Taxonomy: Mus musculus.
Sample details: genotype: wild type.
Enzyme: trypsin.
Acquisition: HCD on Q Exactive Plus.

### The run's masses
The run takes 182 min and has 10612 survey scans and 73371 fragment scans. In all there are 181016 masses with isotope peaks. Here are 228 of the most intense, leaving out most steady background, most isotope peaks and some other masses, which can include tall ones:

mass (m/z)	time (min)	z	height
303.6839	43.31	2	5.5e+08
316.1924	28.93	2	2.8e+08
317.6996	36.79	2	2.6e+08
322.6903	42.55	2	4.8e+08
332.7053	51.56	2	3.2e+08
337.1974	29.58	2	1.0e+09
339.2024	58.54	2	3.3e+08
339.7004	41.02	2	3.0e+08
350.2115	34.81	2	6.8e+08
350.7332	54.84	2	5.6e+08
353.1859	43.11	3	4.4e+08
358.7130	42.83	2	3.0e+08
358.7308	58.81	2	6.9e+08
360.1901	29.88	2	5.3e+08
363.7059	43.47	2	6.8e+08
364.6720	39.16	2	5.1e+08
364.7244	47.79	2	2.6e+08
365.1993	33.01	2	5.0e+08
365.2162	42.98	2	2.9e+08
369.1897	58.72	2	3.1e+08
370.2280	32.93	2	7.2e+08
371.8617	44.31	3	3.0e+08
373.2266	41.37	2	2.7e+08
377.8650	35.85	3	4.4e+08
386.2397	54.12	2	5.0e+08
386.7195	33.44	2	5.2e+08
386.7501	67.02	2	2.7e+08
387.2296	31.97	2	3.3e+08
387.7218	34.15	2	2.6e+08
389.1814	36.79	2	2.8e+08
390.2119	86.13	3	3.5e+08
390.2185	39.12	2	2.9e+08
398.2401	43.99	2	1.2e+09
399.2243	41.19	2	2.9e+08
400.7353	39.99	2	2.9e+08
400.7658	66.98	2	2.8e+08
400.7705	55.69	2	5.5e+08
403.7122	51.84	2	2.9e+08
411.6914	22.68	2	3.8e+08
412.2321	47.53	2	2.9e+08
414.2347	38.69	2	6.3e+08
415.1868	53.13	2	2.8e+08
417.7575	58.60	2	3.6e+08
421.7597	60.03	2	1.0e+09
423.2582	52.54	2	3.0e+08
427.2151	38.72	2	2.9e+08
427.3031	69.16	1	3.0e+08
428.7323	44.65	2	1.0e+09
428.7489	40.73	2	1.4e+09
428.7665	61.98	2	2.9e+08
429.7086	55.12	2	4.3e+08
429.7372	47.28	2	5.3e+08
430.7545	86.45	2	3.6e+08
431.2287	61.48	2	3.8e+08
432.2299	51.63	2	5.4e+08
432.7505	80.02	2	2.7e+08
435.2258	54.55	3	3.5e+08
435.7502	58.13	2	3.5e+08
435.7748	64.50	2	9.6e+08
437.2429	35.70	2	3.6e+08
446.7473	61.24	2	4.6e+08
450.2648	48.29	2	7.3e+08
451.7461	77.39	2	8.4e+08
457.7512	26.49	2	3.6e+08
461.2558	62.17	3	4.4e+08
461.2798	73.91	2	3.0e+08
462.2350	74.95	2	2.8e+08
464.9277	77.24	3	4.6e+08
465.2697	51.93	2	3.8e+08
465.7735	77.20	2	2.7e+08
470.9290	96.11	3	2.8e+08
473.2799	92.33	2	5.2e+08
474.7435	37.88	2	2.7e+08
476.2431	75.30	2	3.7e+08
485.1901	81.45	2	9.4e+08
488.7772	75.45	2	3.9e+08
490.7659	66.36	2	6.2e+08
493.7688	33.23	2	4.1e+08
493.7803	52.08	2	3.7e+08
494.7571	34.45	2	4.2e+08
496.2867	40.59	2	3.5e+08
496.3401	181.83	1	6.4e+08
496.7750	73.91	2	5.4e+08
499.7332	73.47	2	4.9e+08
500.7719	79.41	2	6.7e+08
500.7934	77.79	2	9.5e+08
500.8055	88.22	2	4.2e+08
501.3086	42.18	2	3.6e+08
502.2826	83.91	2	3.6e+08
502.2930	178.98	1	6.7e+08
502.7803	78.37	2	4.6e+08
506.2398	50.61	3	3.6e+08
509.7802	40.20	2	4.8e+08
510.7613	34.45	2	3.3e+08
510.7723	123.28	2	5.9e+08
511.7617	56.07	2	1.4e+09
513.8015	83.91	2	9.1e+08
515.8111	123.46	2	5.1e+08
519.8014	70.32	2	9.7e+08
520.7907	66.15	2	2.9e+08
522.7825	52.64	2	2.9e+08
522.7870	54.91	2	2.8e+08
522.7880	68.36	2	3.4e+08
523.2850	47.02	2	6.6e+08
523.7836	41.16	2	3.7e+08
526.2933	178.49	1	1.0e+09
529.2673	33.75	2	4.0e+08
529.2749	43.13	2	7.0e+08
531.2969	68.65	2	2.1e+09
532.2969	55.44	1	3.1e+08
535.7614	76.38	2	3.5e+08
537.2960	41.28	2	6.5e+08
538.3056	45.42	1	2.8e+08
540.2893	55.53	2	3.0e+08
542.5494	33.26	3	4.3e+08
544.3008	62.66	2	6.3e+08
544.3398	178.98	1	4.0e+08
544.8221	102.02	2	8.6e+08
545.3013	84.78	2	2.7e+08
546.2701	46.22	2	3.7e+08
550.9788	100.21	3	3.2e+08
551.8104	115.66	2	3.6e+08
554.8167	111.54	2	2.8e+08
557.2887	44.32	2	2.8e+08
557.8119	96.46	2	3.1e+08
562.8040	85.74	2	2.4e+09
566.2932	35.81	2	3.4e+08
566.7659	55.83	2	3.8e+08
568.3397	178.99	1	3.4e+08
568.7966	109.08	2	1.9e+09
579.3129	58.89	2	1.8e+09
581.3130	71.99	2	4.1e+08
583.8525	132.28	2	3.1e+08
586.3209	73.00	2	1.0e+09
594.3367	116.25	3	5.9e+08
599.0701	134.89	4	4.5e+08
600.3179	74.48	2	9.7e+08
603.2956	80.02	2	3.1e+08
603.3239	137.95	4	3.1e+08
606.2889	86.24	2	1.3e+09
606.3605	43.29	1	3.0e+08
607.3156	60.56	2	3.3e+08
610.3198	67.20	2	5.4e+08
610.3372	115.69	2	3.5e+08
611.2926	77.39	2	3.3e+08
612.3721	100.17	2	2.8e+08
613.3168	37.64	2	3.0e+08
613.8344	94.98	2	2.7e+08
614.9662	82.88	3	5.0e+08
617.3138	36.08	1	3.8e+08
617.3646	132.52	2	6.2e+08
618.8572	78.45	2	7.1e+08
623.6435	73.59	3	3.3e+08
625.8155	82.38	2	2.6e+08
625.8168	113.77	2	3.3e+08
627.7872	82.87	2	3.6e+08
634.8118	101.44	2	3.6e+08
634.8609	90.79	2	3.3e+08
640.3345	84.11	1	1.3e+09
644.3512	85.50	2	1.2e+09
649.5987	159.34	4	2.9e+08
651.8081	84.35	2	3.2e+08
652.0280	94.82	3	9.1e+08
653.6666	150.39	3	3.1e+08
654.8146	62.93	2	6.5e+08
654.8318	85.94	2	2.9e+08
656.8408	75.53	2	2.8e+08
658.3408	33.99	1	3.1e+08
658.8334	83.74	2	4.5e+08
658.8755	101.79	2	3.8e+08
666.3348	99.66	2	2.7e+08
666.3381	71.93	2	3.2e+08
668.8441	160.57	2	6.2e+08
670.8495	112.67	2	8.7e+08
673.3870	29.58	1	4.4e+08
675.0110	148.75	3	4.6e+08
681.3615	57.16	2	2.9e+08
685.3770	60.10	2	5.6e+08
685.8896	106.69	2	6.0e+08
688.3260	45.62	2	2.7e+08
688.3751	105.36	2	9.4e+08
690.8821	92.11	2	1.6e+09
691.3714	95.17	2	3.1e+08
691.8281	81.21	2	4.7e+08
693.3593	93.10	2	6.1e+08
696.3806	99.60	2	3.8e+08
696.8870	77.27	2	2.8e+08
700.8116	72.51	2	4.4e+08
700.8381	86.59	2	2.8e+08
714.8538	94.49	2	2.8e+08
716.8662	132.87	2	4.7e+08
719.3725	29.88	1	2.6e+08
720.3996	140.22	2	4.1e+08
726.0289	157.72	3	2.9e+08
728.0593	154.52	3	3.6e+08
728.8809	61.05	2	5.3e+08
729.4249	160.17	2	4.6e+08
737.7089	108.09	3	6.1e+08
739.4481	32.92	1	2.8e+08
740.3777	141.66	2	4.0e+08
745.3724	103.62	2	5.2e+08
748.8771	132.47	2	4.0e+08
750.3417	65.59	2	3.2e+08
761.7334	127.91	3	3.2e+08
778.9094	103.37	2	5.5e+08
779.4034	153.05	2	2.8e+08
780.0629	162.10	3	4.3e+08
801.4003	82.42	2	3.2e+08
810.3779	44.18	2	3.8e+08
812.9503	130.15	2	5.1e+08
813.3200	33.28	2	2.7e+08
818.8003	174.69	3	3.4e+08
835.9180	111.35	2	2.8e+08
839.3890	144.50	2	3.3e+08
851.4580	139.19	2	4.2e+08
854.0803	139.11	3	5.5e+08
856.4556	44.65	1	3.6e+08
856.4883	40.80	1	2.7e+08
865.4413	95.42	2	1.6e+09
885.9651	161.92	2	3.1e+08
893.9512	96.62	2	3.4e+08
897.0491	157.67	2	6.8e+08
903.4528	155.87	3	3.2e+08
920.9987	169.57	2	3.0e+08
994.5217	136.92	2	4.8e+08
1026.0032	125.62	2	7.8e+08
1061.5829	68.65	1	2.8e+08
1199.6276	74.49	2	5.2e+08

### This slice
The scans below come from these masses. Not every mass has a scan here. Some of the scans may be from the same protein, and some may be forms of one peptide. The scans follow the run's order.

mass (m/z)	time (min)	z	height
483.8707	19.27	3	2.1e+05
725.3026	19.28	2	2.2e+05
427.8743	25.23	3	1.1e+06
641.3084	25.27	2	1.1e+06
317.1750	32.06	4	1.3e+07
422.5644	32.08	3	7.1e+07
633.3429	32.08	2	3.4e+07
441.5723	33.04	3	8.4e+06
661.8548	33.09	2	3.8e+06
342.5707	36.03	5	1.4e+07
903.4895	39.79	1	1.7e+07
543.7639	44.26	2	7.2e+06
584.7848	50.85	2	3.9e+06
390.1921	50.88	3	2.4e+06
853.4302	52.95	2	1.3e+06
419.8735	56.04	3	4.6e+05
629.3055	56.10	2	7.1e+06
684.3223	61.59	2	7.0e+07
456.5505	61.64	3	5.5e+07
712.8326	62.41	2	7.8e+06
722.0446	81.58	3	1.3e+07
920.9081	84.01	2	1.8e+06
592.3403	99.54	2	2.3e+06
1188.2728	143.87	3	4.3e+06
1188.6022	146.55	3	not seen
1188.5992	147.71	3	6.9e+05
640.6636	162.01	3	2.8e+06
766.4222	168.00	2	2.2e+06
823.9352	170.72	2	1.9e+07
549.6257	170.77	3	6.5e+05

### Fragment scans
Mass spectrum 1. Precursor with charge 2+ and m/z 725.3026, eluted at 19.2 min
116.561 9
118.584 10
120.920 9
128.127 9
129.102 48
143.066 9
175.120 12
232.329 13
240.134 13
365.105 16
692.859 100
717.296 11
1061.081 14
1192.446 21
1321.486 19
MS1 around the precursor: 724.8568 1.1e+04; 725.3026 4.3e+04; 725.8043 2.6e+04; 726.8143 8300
Explained peaks: [(175.120, "y1"), (1192.446, "y9"), (1321.486, "y10"), (240.134, "b2-H2O")]
Putative peptide: KEEEEEEEENR
Estimated confidence: fairly confident
From: Protein FAM177A1 (Fam177a1, Q8BR63)

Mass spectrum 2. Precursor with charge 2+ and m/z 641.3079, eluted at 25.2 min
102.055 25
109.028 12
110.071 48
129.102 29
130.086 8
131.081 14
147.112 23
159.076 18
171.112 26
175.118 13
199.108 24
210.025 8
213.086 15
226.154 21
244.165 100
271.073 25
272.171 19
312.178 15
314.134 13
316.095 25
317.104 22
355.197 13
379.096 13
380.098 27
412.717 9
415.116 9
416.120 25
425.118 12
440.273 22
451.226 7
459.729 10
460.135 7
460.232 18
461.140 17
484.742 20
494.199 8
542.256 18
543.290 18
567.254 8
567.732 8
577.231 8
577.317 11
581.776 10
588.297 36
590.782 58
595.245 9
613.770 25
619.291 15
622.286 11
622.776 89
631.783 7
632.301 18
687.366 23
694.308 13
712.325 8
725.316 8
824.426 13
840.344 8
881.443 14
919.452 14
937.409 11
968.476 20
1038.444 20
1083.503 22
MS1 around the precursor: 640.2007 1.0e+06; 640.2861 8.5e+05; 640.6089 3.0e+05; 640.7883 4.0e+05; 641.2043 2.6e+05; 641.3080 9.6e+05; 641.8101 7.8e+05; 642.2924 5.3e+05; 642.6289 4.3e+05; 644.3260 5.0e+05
Explained peaks: [(147.112, "y1"), (244.165, "y2"), (588.297, "y5"), (687.366, "y6"), (824.426, "y7"), (412.717, "y7^2+"), (881.443, "y8"), (968.476, "y9"), (484.742, "y9^2+"), (1083.503, "y10"), (542.256, "y10^2+"), (590.782, "y11^2+"), (199.108, "b2"), (314.134, "b3"), (595.245, "b6"), (694.308, "b7"), (1038.444, "b10"), (129.102, "y1-H2O"), (130.086, "y1-NH3"), (226.154, "y2-H2O"), (355.197, "y3-H2O"), (581.776, "y11-H2O^2+"), (577.231, "b6-H2O"), (171.112, "a2"), (567.254, "a6"), (632.301, "p-H2O^2+"), (213.086, "PD internal"), (494.199, "PDSGH internal"), (102.055, "imm(E)"), (110.071, "imm(H)")]
Putative peptide: TPDSGHVSQEPK
Estimated confidence: confident
From: Rap1 GTPase-activating protein 1 (Rap1gap, A2ALS5)

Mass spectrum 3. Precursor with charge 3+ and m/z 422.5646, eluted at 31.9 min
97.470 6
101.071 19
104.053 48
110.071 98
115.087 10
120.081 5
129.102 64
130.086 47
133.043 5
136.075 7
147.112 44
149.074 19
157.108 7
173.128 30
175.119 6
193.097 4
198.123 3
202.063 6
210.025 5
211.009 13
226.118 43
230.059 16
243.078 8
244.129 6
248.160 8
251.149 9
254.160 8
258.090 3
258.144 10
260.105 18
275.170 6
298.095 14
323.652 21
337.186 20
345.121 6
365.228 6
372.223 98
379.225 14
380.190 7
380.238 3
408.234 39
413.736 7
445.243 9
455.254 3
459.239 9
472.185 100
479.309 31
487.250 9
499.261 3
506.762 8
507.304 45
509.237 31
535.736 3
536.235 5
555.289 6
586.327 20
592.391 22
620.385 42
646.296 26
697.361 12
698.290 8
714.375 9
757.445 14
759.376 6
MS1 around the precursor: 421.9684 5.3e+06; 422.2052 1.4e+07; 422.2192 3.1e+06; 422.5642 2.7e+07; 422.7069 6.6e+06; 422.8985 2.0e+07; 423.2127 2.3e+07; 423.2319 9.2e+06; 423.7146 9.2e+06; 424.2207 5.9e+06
Explained peaks: [(147.112, "y1"), (248.160, "y2"), (509.237, "y4"), (646.296, "y5"), (323.652, "y5^2+"), (759.376, "y6"), (380.190, "y6^2+"), (506.762, "y9^2+"), (555.289, "y10^2+"), (254.160, "b2"), (408.234, "b4"), (507.304, "b5"), (620.385, "b6"), (757.445, "b7"), (379.225, "b7^2+"), (459.239, "b8^2+"), (129.102, "y1-H2O"), (130.086, "y1-NH3"), (380.238, "a4"), (479.309, "a5"), (592.391, "a6"), (110.071, "imm(H)"), (133.043, "imm(C(cam))")]
Putative peptide: RPPGVLHC(+57.02)TTK
Estimated confidence: confident
From: 2',3'-cyclic-nucleotide 3'-phosphodiesterase (Cnp, P16330)

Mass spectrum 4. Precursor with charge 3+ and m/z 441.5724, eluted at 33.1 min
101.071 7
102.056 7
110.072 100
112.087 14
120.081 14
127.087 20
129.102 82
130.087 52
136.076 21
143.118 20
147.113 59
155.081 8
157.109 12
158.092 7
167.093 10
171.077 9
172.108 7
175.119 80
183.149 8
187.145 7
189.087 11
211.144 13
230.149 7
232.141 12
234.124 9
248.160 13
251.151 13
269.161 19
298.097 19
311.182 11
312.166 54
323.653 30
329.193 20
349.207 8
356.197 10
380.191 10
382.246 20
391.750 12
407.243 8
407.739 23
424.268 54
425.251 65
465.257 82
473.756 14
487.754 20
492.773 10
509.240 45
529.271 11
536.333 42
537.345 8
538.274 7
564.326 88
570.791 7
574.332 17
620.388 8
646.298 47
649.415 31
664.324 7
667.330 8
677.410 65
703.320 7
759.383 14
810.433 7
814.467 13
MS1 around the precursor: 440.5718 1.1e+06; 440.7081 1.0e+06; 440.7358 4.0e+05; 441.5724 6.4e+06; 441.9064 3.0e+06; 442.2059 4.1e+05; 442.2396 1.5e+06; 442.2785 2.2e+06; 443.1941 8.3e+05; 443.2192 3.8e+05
Against scan 3, the neutral mass is about 57.02 Da heavier. Shared peaks include scan 3's y1, y2, y4, y5, y5^2+, y6 and y6^2+. Shifted by that mass: that scan's b2 to 311.182, b4 to 465.257, b5 to 564.326, b6 to 677.410, b7 to 814.467.
Explained peaks: [(147.113, "y1"), (248.160, "y2"), (349.207, "y3"), (509.240, "y4"), (646.298, "y5"), (323.653, "y5^2+"), (759.383, "y6"), (380.191, "y6^2+"), (311.182, "b2"), (465.257, "b4"), (564.326, "b5"), (677.410, "b6"), (814.467, "b7"), (407.739, "b7^2+"), (487.754, "b8^2+"), (538.274, "b9^2+"), (129.102, "y1-H2O"), (130.087, "y1-NH3"), (230.149, "y2-H2O"), (529.271, "b9-H2O^2+"), (536.333, "a5"), (649.415, "a6"), (127.087, "PG-CO internal"), (155.081, "PG internal"), (251.151, "LH internal"), (298.097, "HC(+57.02) internal"), (407.243, "GVLH internal"), (664.324, "PGVLHC(+57.02) internal"), (110.072, "imm(H)"), (112.087, "imm(R-NH3)")]
Putative peptide: (+57.02)-RPPGVLHC(+57.02)TTK
Estimated confidence: tentative
From: 2',3'-cyclic-nucleotide 3'-phosphodiesterase (Cnp, P16330), if the peptide is right

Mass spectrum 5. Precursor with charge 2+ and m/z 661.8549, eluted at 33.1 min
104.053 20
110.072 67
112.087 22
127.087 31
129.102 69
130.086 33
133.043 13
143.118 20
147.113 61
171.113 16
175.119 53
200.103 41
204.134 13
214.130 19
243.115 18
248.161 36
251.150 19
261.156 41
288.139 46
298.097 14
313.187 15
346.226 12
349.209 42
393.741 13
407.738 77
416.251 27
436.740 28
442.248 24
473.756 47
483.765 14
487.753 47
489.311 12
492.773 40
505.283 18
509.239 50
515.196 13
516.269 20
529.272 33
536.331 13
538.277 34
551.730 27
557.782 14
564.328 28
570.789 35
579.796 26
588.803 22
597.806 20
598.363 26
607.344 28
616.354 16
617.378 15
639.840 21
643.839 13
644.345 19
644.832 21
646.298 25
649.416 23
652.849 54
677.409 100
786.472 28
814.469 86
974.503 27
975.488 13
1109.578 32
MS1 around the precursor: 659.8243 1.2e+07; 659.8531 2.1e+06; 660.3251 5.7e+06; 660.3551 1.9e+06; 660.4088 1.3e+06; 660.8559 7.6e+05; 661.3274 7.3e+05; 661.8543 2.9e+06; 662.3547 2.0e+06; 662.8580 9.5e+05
Compared with scan 3, this peptide measures about 57.02 Da heavier. Recurring here: that scan's y1, y2, y4 and y5. Moved by the same mass, divided by the ion's charge: scan 3's b5 to 564.328, b6 to 677.409, b7 to 814.469, b7^2+ to 407.738, b8^2+ to 487.753.
Explained peaks: [(147.113, "y1"), (248.161, "y2"), (349.209, "y3"), (509.239, "y4"), (646.298, "y5"), (1109.578, "y10"), (214.130, "b1"), (564.328, "b5"), (677.409, "b6"), (814.469, "b7"), (407.738, "b7^2+"), (974.503, "b8"), (487.753, "b8^2+"), (538.277, "b9^2+"), (588.803, "b10^2+"), (129.102, "y1-H2O"), (130.086, "y1-NH3"), (529.272, "b9-H2O^2+"), (579.796, "b10-H2O^2+"), (536.331, "a5"), (649.416, "a6"), (786.472, "a7"), (652.849, "p-H2O^2+"), (251.150, "LH internal"), (298.097, "HC(+57.02) internal"), (110.072, "imm(H)"), (112.087, "imm(R-NH3)"), (133.043, "imm(C(cam))")]
Putative peptide: (+57.02)-RPPGVLHC(+57.02)TTK
Estimated confidence: fairly confident
From: 2',3'-cyclic-nucleotide 3'-phosphodiesterase (Cnp, P16330)

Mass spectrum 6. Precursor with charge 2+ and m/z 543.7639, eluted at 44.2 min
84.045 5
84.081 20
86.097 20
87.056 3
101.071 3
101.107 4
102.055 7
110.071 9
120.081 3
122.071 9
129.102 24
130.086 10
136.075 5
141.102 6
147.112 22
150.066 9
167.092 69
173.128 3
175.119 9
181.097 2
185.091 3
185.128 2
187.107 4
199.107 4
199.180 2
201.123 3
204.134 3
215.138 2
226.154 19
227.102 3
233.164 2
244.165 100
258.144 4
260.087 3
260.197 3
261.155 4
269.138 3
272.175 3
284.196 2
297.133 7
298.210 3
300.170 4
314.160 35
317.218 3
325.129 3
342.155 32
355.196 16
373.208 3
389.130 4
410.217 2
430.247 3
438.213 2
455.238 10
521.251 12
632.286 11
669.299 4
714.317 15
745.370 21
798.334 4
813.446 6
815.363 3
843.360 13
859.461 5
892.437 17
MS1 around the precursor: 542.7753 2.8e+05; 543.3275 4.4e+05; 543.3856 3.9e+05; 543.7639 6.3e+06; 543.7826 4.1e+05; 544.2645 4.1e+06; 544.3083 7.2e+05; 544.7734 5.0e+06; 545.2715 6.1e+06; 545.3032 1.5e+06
Explained peaks: [(147.112, "y1"), (244.165, "y2"), (373.208, "y3"), (632.286, "y6"), (745.370, "y7"), (892.437, "y8"), (342.155, "b2"), (455.238, "b3"), (714.317, "b6"), (843.360, "b7"), (129.102, "y1-H2O"), (130.086, "y1-NH3"), (226.154, "y2-H2O"), (355.196, "y3-H2O"), (438.213, "y8-NH3^2+"), (167.092, "a1"), (314.160, "a2"), (815.363, "a7"), (173.128, "IS-CO internal"), (199.107, "EP-CO internal"), (201.123, "IS internal"), (227.102, "EP internal"), (258.144, "ISG internal"), (260.087, "SGD internal"), (389.130, "SGDE internal"), (84.045, "imm(E-H2O)"), (84.081, "imm(K-NH3)"), (86.097, "imm(L/I)"), (101.107, "imm(K)"), (102.055, "imm(E)"), (110.071, "imm(H)"), (120.081, "imm(F)")]
Putative peptide: (+57.02)-HFISGDEPK
Estimated confidence: tentative
Lower-ranked matches: H(+57.02)FISGDEPK, tentative
From: 2',3'-cyclic-nucleotide 3'-phosphodiesterase (Cnp, P16330)

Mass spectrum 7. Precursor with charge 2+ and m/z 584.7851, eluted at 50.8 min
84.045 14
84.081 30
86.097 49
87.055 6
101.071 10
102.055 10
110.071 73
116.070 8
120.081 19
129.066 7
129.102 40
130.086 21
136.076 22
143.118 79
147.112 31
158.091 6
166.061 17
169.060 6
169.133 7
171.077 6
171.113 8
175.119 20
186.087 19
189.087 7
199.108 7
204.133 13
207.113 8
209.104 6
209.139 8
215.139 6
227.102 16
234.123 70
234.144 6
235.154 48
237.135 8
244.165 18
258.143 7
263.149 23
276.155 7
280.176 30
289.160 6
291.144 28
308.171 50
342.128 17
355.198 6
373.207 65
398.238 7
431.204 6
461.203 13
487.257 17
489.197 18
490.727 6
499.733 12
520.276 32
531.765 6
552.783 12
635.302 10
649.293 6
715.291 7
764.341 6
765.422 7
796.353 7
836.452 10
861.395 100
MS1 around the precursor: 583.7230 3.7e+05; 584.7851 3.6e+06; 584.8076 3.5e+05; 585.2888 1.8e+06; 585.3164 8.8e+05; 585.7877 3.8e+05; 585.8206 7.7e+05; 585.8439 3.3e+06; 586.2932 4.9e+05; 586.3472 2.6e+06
Explained peaks: [(147.112, "y1"), (276.155, "y2"), (373.207, "y3"), (520.276, "y4"), (635.302, "y5"), (764.341, "y6"), (861.395, "y7"), (431.204, "y7^2+"), (499.733, "y8^2+"), (171.113, "b1"), (308.171, "b2"), (649.293, "b5"), (796.353, "b6"), (129.102, "y1-H2O"), (130.086, "y1-NH3"), (258.143, "y2-H2O"), (355.198, "y3-H2O"), (490.727, "y8-H2O^2+"), (143.118, "a1"), (280.176, "a2"), (199.108, "PE-CO internal"), (227.102, "PE internal"), (342.128, "PED internal"), (489.197, "PEDF internal"), (715.291, "PEDFPE internal"), (84.045, "imm(E-H2O)"), (84.081, "imm(K-NH3)"), (86.097, "imm(L/I)"), (102.055, "imm(E)"), (110.071, "imm(H)"), (120.081, "imm(F)")]
Putative peptide: (+57.02)-LHPEDFPEK
Estimated confidence: fairly confident
From: NADH dehydrogenase [ubiquinone] 1 subunit C2 (Ndufc2, Q9CQ54)

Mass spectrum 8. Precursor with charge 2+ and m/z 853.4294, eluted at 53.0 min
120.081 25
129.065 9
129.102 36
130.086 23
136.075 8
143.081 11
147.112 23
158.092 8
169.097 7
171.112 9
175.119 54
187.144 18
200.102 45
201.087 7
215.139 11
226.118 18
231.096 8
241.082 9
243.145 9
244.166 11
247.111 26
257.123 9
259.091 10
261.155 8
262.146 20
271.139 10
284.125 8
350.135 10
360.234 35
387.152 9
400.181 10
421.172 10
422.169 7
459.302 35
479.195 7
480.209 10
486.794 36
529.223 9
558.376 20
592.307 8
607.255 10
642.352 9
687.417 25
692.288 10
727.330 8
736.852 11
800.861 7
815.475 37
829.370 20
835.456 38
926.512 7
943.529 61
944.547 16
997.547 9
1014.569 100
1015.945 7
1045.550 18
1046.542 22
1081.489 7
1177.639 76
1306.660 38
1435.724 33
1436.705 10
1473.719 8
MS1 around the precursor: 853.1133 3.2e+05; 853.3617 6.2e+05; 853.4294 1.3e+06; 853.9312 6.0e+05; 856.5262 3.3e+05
Explained peaks: [(175.119, "y1"), (360.234, "y2"), (459.302, "y3"), (558.376, "y4"), (687.417, "y5"), (815.475, "y6"), (943.529, "y7"), (1014.569, "y8"), (1177.639, "y9"), (1306.660, "y10"), (1435.724, "y11"), (143.081, "b2"), (200.102, "b3"), (271.139, "b4"), (400.181, "b5"), (529.223, "b6"), (692.288, "b7"), (158.092, "y1-NH3"), (926.512, "y7-NH3"), (997.547, "y8-NH3"), (243.145, "a4"), (129.065, "AG internal"), (201.087, "AE internal"), (231.096, "EE-CO internal"), (241.082, "EE-H2O internal"), (257.123, "QQ internal"), (259.091, "EE internal"), (387.152, "GAEE internal"), (136.075, "imm(Y)")]
Putative peptide: AAGAEEYAQQEVVK(+57.02)R
Estimated confidence: fairly confident
From: 2',3'-cyclic-nucleotide 3'-phosphodiesterase (Cnp, P16330)

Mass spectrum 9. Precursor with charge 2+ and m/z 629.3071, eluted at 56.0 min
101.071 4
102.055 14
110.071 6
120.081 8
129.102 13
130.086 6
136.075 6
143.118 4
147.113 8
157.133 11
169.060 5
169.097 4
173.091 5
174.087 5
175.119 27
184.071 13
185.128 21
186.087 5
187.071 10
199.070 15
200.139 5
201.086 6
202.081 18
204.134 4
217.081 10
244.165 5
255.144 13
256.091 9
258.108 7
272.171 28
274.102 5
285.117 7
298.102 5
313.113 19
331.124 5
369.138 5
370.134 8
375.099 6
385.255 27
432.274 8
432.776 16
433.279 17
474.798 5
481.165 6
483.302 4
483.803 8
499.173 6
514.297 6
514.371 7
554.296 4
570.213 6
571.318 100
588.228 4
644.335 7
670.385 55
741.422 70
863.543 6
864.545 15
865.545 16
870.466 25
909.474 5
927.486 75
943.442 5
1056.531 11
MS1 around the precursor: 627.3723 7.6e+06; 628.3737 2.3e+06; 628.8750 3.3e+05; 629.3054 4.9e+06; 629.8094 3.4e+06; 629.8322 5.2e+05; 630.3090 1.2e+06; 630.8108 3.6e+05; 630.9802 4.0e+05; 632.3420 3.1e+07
Explained peaks: [(175.119, "y1"), (272.171, "y2"), (385.255, "y3"), (514.297, "y4"), (571.318, "y5"), (670.385, "y6"), (741.422, "y7"), (870.466, "y8"), (927.486, "y9"), (1056.531, "y10"), (202.081, "b3"), (331.124, "b4"), (588.228, "b7"), (255.144, "y2-NH3"), (554.296, "y5-NH3"), (909.474, "y9-H2O"), (184.071, "b3-H2O"), (313.113, "b4-H2O"), (370.134, "b5-H2O"), (499.173, "b6-H2O"), (570.213, "b7-H2O"), (174.087, "a3"), (173.091, "EA-CO internal"), (187.071, "Q(+0.98)G internal"), (199.070, "SQ(+0.98)-H2O internal"), (201.086, "EA internal"), (217.081, "SQ(+0.98) internal"), (256.091, "GSQ(+0.98)-H2O internal"), (258.108, "GEA internal"), (274.102, "GSQ(+0.98) internal"), (102.055, "imm(E)")]
Putative peptide: GGSQ(+0.98)GEAVGELPR
Estimated confidence: confident
From: 2',3'-cyclic-nucleotide 3'-phosphodiesterase (Cnp, P16330)

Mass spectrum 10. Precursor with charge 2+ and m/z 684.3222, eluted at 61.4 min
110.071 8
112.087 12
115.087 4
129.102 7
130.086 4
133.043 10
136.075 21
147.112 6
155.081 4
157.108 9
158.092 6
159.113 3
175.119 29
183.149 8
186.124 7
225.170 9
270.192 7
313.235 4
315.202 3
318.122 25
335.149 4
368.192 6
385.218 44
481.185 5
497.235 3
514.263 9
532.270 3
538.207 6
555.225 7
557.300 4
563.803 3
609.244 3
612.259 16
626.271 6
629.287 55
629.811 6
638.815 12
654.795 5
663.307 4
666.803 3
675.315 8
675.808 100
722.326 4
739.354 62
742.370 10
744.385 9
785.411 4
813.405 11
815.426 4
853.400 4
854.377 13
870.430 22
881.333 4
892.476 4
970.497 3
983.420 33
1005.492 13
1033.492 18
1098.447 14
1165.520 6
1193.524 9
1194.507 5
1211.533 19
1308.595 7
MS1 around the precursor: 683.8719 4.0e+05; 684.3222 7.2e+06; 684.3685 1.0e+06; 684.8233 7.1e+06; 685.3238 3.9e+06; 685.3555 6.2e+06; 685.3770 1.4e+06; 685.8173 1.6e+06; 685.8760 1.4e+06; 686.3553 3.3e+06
Explained peaks: [(175.119, "y1"), (335.149, "y2"), (626.271, "y5"), (739.354, "y6"), (854.377, "y7"), (983.420, "y8"), (1098.447, "y9"), (1211.533, "y10"), (270.192, "b2"), (385.218, "b3"), (514.263, "b4"), (629.287, "b5"), (742.370, "b6"), (813.405, "b7"), (870.430, "b8"), (1033.492, "b9"), (1193.524, "b10"), (157.108, "y1-H2O"), (158.092, "y1-NH3"), (318.122, "y2-NH3"), (481.185, "y3-NH3"), (538.207, "y4-NH3"), (609.244, "y5-NH3"), (722.326, "y6-NH3"), (1194.507, "y10-NH3"), (368.192, "b3-NH3"), (497.235, "b4-NH3"), (612.259, "b5-NH3"), (853.400, "b8-NH3"), (785.411, "a7"), (1005.492, "a9"), (1165.520, "a10"), (675.315, "p-H2O^2+"), (675.808, "p-NH3^2+"), (112.087, "imm(R-NH3)"), (133.043, "imm(C(cam))"), (136.075, "imm(Y)")]
Putative peptide: RLDEDLAGYC(+57.02)R
Estimated confidence: confident
From: 2',3'-cyclic-nucleotide 3'-phosphodiesterase (Cnp, P16330)

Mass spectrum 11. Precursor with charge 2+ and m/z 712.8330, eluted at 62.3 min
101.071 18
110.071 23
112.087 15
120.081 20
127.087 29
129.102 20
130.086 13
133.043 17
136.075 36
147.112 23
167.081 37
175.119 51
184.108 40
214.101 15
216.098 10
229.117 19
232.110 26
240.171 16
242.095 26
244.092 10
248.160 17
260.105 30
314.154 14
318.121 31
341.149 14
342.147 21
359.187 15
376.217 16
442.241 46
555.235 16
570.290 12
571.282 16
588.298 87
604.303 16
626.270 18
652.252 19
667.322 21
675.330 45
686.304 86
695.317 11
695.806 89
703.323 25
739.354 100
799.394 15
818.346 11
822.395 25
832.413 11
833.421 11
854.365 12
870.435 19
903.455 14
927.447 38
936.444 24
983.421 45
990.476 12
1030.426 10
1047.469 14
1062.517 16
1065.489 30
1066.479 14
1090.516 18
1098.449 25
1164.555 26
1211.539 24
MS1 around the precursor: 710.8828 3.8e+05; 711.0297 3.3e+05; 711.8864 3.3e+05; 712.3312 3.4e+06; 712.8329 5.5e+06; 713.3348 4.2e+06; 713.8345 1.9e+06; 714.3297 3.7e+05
Against scan 10, the neutral mass is about 57.02 Da heavier. Recurring here: scan 10's y1, y5, y6, y8, y9 and y10. Shifted by that mass: that scan's b3 to 442.241, b4 to 571.282, b5 to 686.304, b6 to 799.394, b7 to 870.435.
Explained peaks: [(175.119, "y1"), (555.235, "y4"), (626.270, "y5"), (739.354, "y6"), (983.421, "y8"), (1098.449, "y9"), (1211.539, "y10"), (442.241, "b3"), (571.282, "b4"), (686.304, "b5"), (799.394, "b6"), (870.435, "b7"), (927.447, "b8"), (1090.516, "b9"), (318.121, "y2-NH3"), (1062.517, "a9"), (112.087, "imm(R-NH3)"), (133.043, "imm(C(cam))"), (136.075, "imm(Y)")]
Putative peptide: (+57.02)-RLDEDLAGYC(+57.02)R
Estimated confidence: leaning
From: 2',3'-cyclic-nucleotide 3'-phosphodiesterase (Cnp, P16330), if the peptide is right

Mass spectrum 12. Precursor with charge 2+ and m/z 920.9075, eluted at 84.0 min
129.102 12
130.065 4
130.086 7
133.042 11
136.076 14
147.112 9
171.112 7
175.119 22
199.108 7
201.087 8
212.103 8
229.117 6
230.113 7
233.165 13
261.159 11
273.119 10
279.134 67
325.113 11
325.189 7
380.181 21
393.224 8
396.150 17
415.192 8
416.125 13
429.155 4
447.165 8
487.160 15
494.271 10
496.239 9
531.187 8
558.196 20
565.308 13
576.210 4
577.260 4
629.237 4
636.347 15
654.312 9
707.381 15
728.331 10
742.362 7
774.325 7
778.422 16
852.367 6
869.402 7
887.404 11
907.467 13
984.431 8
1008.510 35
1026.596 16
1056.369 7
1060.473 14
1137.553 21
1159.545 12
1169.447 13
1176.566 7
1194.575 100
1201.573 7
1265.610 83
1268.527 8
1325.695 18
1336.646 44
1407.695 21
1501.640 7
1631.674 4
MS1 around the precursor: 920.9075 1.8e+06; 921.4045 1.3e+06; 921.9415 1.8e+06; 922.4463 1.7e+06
Explained peaks: [(175.119, "y1"), (393.224, "y3"), (494.271, "y4"), (565.308, "y5"), (636.347, "y6"), (707.381, "y7"), (778.422, "y8"), (907.467, "y9"), (1008.510, "y10"), (1137.553, "y11"), (1194.575, "y12"), (1265.610, "y13"), (1336.646, "y14"), (1407.695, "y15"), (576.210, "b6"), (1176.566, "y12-H2O"), (416.125, "b4-H2O"), (487.160, "b5-H2O"), (558.196, "b6-H2O"), (629.237, "b7-H2O"), (201.087, "EA internal"), (133.042, "imm(C(cam))")]
Putative peptide: ESGC(+57.02)AAAGETEAAAATAFR
Estimated confidence: confident
From: Protein FAM177A1 (Fam177a1, Q8BR63)

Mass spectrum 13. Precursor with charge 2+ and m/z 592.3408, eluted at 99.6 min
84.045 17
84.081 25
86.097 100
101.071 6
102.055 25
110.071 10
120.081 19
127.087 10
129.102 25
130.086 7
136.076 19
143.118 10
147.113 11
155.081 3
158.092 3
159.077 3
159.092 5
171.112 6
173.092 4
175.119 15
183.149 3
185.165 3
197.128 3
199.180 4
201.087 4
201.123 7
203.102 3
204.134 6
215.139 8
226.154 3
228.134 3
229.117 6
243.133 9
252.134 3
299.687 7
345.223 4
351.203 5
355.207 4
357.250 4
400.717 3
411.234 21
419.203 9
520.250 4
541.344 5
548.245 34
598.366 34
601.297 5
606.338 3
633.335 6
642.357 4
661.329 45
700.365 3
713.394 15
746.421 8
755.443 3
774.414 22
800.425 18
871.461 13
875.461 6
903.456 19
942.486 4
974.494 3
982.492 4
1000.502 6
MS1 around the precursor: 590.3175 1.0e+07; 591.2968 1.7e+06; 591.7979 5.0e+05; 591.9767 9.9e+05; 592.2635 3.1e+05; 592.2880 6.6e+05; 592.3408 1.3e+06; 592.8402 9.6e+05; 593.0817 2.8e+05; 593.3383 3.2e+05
Explained peaks: [(147.113, "y1"), (204.134, "y2"), (351.203, "y3"), (601.297, "y5"), (700.365, "y6"), (942.486, "y8"), (129.102, "y1-H2O"), (130.086, "y1-NH3"), (84.045, "imm(E-H2O)"), (84.081, "imm(K-NH3)"), (86.097, "imm(L/I)"), (102.055, "imm(E)"), (120.081, "imm(F)"), (136.076, "imm(Y)")]
Putative peptide: KLELVSYFGK
Estimated confidence: fairly confident
From: 2',3'-cyclic-nucleotide 3'-phosphodiesterase (Cnp, P16330)

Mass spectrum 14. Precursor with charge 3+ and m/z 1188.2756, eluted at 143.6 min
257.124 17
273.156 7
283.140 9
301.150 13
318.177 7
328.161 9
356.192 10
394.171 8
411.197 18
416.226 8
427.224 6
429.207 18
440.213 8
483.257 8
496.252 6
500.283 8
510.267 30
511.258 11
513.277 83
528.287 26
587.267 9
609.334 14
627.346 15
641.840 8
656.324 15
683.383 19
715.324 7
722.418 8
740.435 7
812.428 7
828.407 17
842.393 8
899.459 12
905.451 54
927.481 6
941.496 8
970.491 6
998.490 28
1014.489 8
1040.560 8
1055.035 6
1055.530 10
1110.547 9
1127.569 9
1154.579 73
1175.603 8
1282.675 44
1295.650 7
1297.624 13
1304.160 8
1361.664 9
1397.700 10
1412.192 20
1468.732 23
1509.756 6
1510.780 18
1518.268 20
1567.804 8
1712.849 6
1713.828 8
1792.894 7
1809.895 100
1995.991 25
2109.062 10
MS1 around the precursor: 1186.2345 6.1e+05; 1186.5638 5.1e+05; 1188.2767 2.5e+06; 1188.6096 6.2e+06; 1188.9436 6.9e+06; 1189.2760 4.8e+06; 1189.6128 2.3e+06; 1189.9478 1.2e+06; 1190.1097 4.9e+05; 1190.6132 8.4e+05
Explained peaks: [(416.226, "y4"), (513.277, "y5"), (683.383, "y7"), (812.428, "y8"), (899.459, "y9"), (970.491, "y10"), (1154.579, "y12"), (1282.675, "y13"), (641.840, "y13^2+"), (1397.700, "y14"), (1510.780, "y15"), (1712.849, "y17"), (1809.895, "y18"), (905.451, "y18^2+"), (1995.991, "y19"), (998.490, "y19^2+"), (2109.062, "y20"), (1055.035, "y20^2+"), (1175.603, "y22^2+"), (1304.160, "y24^2+"), (1361.664, "y25^2+"), (1412.192, "y26^2+"), (1468.732, "y27^2+"), (1518.268, "y28^2+"), (301.150, "b4"), (429.207, "b5"), (627.346, "b7"), (740.435, "b8"), (496.252, "y5-NH3"), (1110.547, "y21-NH3^2+"), (1295.650, "y24-NH3^2+"), (1509.756, "y28-NH3^2+"), (283.140, "b4-H2O"), (411.197, "b5-H2O"), (510.267, "b6-H2O"), (609.334, "b7-H2O"), (722.418, "b8-H2O"), (273.156, "a4"), (257.124, "GAQ internal"), (328.161, "AGAQ internal"), (356.192, "GAQV internal"), (656.324, "PSDLDK internal"), (1055.530, "y20^2+ M+1")]
Putative peptide: TAGAQVVLTDQELQLWPSDLDKPSASEGLPPGSR
Estimated confidence: confident
From: 2',3'-cyclic-nucleotide 3'-phosphodiesterase (Cnp, P16330)

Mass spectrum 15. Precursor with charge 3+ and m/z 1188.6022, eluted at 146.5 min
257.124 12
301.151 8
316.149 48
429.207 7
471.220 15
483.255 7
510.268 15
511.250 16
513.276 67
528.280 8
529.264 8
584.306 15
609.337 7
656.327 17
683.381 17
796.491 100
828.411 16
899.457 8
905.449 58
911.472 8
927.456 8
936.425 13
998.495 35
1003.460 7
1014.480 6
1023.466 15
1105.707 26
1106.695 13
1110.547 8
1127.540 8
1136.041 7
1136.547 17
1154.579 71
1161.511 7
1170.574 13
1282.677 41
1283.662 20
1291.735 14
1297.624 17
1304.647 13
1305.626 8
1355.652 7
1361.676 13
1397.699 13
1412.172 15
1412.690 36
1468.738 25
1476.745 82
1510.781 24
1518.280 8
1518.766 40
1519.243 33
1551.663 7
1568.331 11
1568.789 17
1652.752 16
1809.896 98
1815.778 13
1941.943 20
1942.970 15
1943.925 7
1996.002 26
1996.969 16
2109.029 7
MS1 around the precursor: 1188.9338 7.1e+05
Explained peaks: [(513.276, "y5"), (683.381, "y7"), (899.457, "y9"), (529.264, "y11^2+"), (1154.579, "y12"), (1282.677, "y13"), (1397.699, "y14"), (1510.781, "y15"), (1809.896, "y18"), (905.449, "y18^2+"), (1996.002, "y19"), (998.495, "y19^2+"), (2109.029, "y20"), (1304.647, "y24^2+"), (1412.690, "y26^2+"), (1518.766, "y28^2+"), (301.151, "b4"), (429.207, "b5"), (528.280, "b6"), (1568.789, "b15"), (1110.547, "y21-NH3^2+"), (510.268, "b6-H2O"), (511.250, "b6-NH3"), (609.337, "b7-H2O"), (257.124, "GAQ internal"), (316.149, "SDL internal"), (656.327, "PSDLDK internal")]
Putative peptide: TAGAQVVLTDQ(+0.98)ELQLWPSDLDKPSASEGLPPGSR
Estimated confidence: tentative
Lower-ranked matches: TAGAQVVLTDQELQ(+0.98)LWPSDLDKPSASEGLPPGSR, doubtful; TAGAQVVLTDQELQLWPSDLDKPSASEGLPPGSR picked at isotope +1, doubtful
From: 2',3'-cyclic-nucleotide 3'-phosphodiesterase (Cnp, P16330)

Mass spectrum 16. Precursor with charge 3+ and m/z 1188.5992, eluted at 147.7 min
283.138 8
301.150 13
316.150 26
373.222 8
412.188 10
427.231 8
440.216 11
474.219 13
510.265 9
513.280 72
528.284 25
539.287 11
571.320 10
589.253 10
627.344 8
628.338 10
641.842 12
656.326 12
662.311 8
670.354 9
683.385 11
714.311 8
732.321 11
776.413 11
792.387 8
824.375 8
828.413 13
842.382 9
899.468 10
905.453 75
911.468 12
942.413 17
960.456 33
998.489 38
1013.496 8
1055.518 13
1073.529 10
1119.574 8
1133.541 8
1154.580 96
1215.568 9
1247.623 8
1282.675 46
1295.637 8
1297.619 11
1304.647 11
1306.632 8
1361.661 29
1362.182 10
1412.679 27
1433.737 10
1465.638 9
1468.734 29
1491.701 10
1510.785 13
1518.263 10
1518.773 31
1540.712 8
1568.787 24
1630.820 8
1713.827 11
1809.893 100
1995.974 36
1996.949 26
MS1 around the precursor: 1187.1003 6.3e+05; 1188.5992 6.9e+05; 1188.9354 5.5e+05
Explained peaks: [(513.280, "y5"), (683.385, "y7"), (899.468, "y9"), (1154.580, "y12"), (1282.675, "y13"), (641.842, "y13^2+"), (1510.785, "y15"), (1809.893, "y18"), (905.453, "y18^2+"), (1995.974, "y19"), (998.489, "y19^2+"), (1119.574, "y21^2+"), (1304.647, "y24^2+"), (1362.182, "y25^2+"), (1412.679, "y26^2+"), (1518.773, "y28^2+"), (301.150, "b4"), (528.284, "b6"), (627.344, "b7"), (1295.637, "y24-H2O^2+"), (283.138, "b4-H2O"), (412.188, "b5-NH3"), (510.265, "b6-H2O"), (316.150, "SDL internal"), (656.326, "PSDLDK internal")]
Putative peptide: TAGAQVVLTDQELQ(+0.98)LWPSDLDKPSASEGLPPGSR
Estimated confidence: tentative
Lower-ranked matches: TAGAQVVLTDQ(+0.98)ELQLWPSDLDKPSASEGLPPGSR, doubtful; TAGAQVVLTDQELQLWPSDLDKPSASEGLPPGSR picked at isotope +1, doubtful
From: 2',3'-cyclic-nucleotide 3'-phosphodiesterase (Cnp, P16330), if the peptide is right

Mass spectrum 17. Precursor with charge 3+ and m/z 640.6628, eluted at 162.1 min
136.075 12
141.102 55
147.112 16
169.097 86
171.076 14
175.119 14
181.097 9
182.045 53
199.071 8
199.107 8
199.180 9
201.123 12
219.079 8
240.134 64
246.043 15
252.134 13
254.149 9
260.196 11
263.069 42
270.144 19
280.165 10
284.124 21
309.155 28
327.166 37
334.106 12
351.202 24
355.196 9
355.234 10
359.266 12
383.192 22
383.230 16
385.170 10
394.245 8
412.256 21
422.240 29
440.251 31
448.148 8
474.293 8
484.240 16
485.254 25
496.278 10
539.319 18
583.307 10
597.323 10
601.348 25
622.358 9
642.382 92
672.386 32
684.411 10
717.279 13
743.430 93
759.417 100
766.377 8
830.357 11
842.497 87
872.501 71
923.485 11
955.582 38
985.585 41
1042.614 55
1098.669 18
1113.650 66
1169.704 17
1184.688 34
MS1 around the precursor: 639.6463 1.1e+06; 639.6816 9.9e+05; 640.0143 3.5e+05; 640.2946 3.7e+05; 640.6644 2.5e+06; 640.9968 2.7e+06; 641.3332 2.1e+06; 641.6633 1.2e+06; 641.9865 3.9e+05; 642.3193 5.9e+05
Explained peaks: [(147.112, "y1"), (622.358, "y5"), (412.256, "b4"), (201.123, "y2-NH3"), (394.245, "b4-H2O"), (199.180, "a2"), (136.075, "imm(Y)")]
Putative peptide: LINAEYAC(+57.02)YKAEKFAK picked at isotope +1
Estimated confidence: doubtful
Lower-ranked matches: GFRC(+57.02)SGVEGQDVVQLLR, doubtful
From: Rap1 GTPase-activating protein 1 (Rap1gap, A2ALS5), if the peptide is right

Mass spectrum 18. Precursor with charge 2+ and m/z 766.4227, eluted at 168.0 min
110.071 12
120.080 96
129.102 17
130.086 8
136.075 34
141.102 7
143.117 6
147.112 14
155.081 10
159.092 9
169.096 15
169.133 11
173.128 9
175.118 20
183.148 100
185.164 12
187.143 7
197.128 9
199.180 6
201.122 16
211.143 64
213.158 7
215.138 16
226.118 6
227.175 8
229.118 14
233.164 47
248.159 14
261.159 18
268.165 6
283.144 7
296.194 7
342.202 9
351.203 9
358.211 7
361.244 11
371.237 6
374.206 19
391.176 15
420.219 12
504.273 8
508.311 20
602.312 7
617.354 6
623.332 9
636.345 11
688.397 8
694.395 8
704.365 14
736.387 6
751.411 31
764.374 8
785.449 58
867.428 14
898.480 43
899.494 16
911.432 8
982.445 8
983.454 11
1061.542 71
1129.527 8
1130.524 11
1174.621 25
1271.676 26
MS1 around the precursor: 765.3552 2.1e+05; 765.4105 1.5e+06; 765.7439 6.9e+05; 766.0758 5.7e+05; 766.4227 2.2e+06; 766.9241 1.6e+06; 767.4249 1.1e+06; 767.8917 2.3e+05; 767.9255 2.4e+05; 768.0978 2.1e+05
Explained peaks: [(147.112, "y1"), (248.159, "y2"), (361.244, "y3"), (508.311, "y4"), (694.395, "y5"), (751.411, "y6"), (898.480, "y7"), (1061.542, "y8"), (1174.621, "y9"), (1271.676, "y10"), (636.345, "y10^2+"), (261.159, "b2"), (358.211, "b3"), (129.102, "y1-H2O"), (130.086, "y1-NH3"), (233.164, "a2"), (183.148, "LP-CO internal"), (187.143, "LT-CO internal"), (197.128, "LT-H2O internal"), (211.143, "LP internal"), (215.138, "LT internal"), (374.206, "PLY internal"), (391.176, "FGW internal"), (764.374, "PLYFGW internal"), (120.080, "imm(F)"), (136.075, "imm(Y)"), (159.092, "imm(W)")]
Putative peptide: FLPLYFGWFLTK
Estimated confidence: confident
From: 2',3'-cyclic-nucleotide 3'-phosphodiesterase (Cnp, P16330)

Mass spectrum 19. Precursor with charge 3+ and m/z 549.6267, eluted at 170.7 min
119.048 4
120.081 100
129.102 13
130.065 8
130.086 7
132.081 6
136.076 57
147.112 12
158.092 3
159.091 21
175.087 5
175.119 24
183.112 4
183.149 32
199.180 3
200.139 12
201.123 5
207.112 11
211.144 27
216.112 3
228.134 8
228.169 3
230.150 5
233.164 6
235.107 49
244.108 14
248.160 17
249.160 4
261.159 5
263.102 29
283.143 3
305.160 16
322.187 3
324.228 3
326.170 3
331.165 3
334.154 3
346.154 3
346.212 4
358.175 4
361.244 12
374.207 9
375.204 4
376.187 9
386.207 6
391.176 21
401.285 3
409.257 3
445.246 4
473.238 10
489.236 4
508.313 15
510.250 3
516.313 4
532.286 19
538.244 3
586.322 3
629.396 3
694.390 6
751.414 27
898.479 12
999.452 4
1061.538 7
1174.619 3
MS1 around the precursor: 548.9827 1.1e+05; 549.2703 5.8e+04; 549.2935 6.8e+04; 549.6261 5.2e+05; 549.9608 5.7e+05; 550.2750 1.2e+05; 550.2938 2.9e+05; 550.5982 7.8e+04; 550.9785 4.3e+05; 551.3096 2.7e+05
Compared with scan 18, this peptide measures about 115.03 Da heavier. Shared peaks include scan 18's y2, y3, y4, y5, y6, y7, y8 and y9. Moved by the same mass: scan 18's b2 to 376.187 (b3 here), b3 to 473.238 (b4 here).
Explained peaks: [(147.112, "y1"), (248.160, "y2"), (361.244, "y3"), (508.313, "y4"), (694.390, "y5"), (751.414, "y6"), (898.479, "y7"), (1061.538, "y8"), (1174.619, "y9"), (263.102, "b2"), (376.187, "b3"), (473.238, "b4"), (586.322, "b5"), (129.102, "y1-H2O"), (130.086, "y1-NH3"), (230.150, "y2-H2O"), (358.175, "b3-H2O"), (235.107, "a2"), (445.246, "a4"), (183.149, "LP-CO internal"), (211.144, "LP internal"), (216.112, "GW-CO internal"), (233.164, "FL-CO internal"), (244.108, "GW internal"), (261.159, "FL internal"), (324.228, "LPL internal"), (334.154, "WF internal"), (374.207, "PLY internal"), (391.176, "FGW internal"), (538.244, "FGWF internal"), (120.081, "imm(F)"), (136.076, "imm(Y)"), (159.091, "imm(W)")]
Putative peptide: DFLPLYFGWFLTK
Estimated confidence: confident
From: 2',3'-cyclic-nucleotide 3'-phosphodiesterase (Cnp, P16330)

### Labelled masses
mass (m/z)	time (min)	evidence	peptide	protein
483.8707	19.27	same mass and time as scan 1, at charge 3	KEEEEEEEENR	Fam177a1
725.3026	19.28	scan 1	KEEEEEEEENR	Fam177a1
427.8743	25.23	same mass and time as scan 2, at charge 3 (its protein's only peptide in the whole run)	TPDSGHVSQEPK	Rap1gap (rests on one peptide)
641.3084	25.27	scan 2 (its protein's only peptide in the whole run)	TPDSGHVSQEPK	Rap1gap (rests on one peptide)
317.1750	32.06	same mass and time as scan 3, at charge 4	RPPGVLHC(+57.02)TTK	Cnp
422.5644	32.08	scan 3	RPPGVLHC(+57.02)TTK	Cnp
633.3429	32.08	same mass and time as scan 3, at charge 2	RPPGVLHC(+57.02)TTK	Cnp
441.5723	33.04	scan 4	(+57.02)-RPPGVLHC(+57.02)TTK (uncertain)	Cnp, if the peptide is right
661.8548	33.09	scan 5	(+57.02)-RPPGVLHC(+57.02)TTK	Cnp
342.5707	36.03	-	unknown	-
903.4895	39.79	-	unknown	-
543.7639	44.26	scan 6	(+57.02)-HFISGDEPK (site uncertain)	Cnp
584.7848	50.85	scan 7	(+57.02)-LHPEDFPEK	Ndufc2
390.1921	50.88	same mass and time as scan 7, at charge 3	(+57.02)-LHPEDFPEK	Ndufc2
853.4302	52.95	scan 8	AAGAEEYAQQEVVK(+57.02)R	Cnp
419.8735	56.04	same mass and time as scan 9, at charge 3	GGSQ(+0.98)GEAVGELPR	Cnp
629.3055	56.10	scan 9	GGSQ(+0.98)GEAVGELPR	Cnp
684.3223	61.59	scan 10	RLDEDLAGYC(+57.02)R	Cnp
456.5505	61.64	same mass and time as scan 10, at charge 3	RLDEDLAGYC(+57.02)R	Cnp
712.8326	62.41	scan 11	(+57.02)-RLDEDLAGYC(+57.02)R (uncertain)	Cnp, if the peptide is right
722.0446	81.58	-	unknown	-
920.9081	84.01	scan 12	ESGC(+57.02)AAAGETEAAAATAFR	Fam177a1
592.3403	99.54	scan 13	KLELVSYFGK	Cnp
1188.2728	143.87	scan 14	TAGAQVVLTDQELQLWPSDLDKPSASEGLPPGSR	Cnp
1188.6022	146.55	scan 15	TAGAQVVLTDQ(+0.98)ELQLWPSDLDKPSASEGLPPGSR (modification uncertain)	Cnp
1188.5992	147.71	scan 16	TAGAQVVLTDQELQ(+0.98)LWPSDLDKPSASEGLPPGSR (only a guess)	Cnp, if the peptide is right
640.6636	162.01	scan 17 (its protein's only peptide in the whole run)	LINAEYAC(+57.02)YKAEKFAK picked at isotope +1 (only a guess)	Rap1gap, if the peptide is right (rests on one peptide)
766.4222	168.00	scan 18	FLPLYFGWFLTK	Cnp
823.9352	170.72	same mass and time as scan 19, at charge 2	DFLPLYFGWFLTK	Cnp
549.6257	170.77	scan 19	DFLPLYFGWFLTK	Cnp

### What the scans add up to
- Scans 1 and 12: 2 peptides of Protein FAM177A1 (Fam177a1, Q8BR63). These scans cover residues 4-22 and 139-149 of its 207 residues.
- Scans 3, 5, 6, 8, 9, 10, 13, 14, 15, 18 and 19: 9 peptides of 2',3'-cyclic-nucleotide 3'-phosphodiesterase (Cnp, P16330). These scans cover residues 102-112, 183-195, 224-232, 234-254, 261-275, 294-327 and 356-368 of its 420 residues. Scans 4, 11 and 16 may belong here too.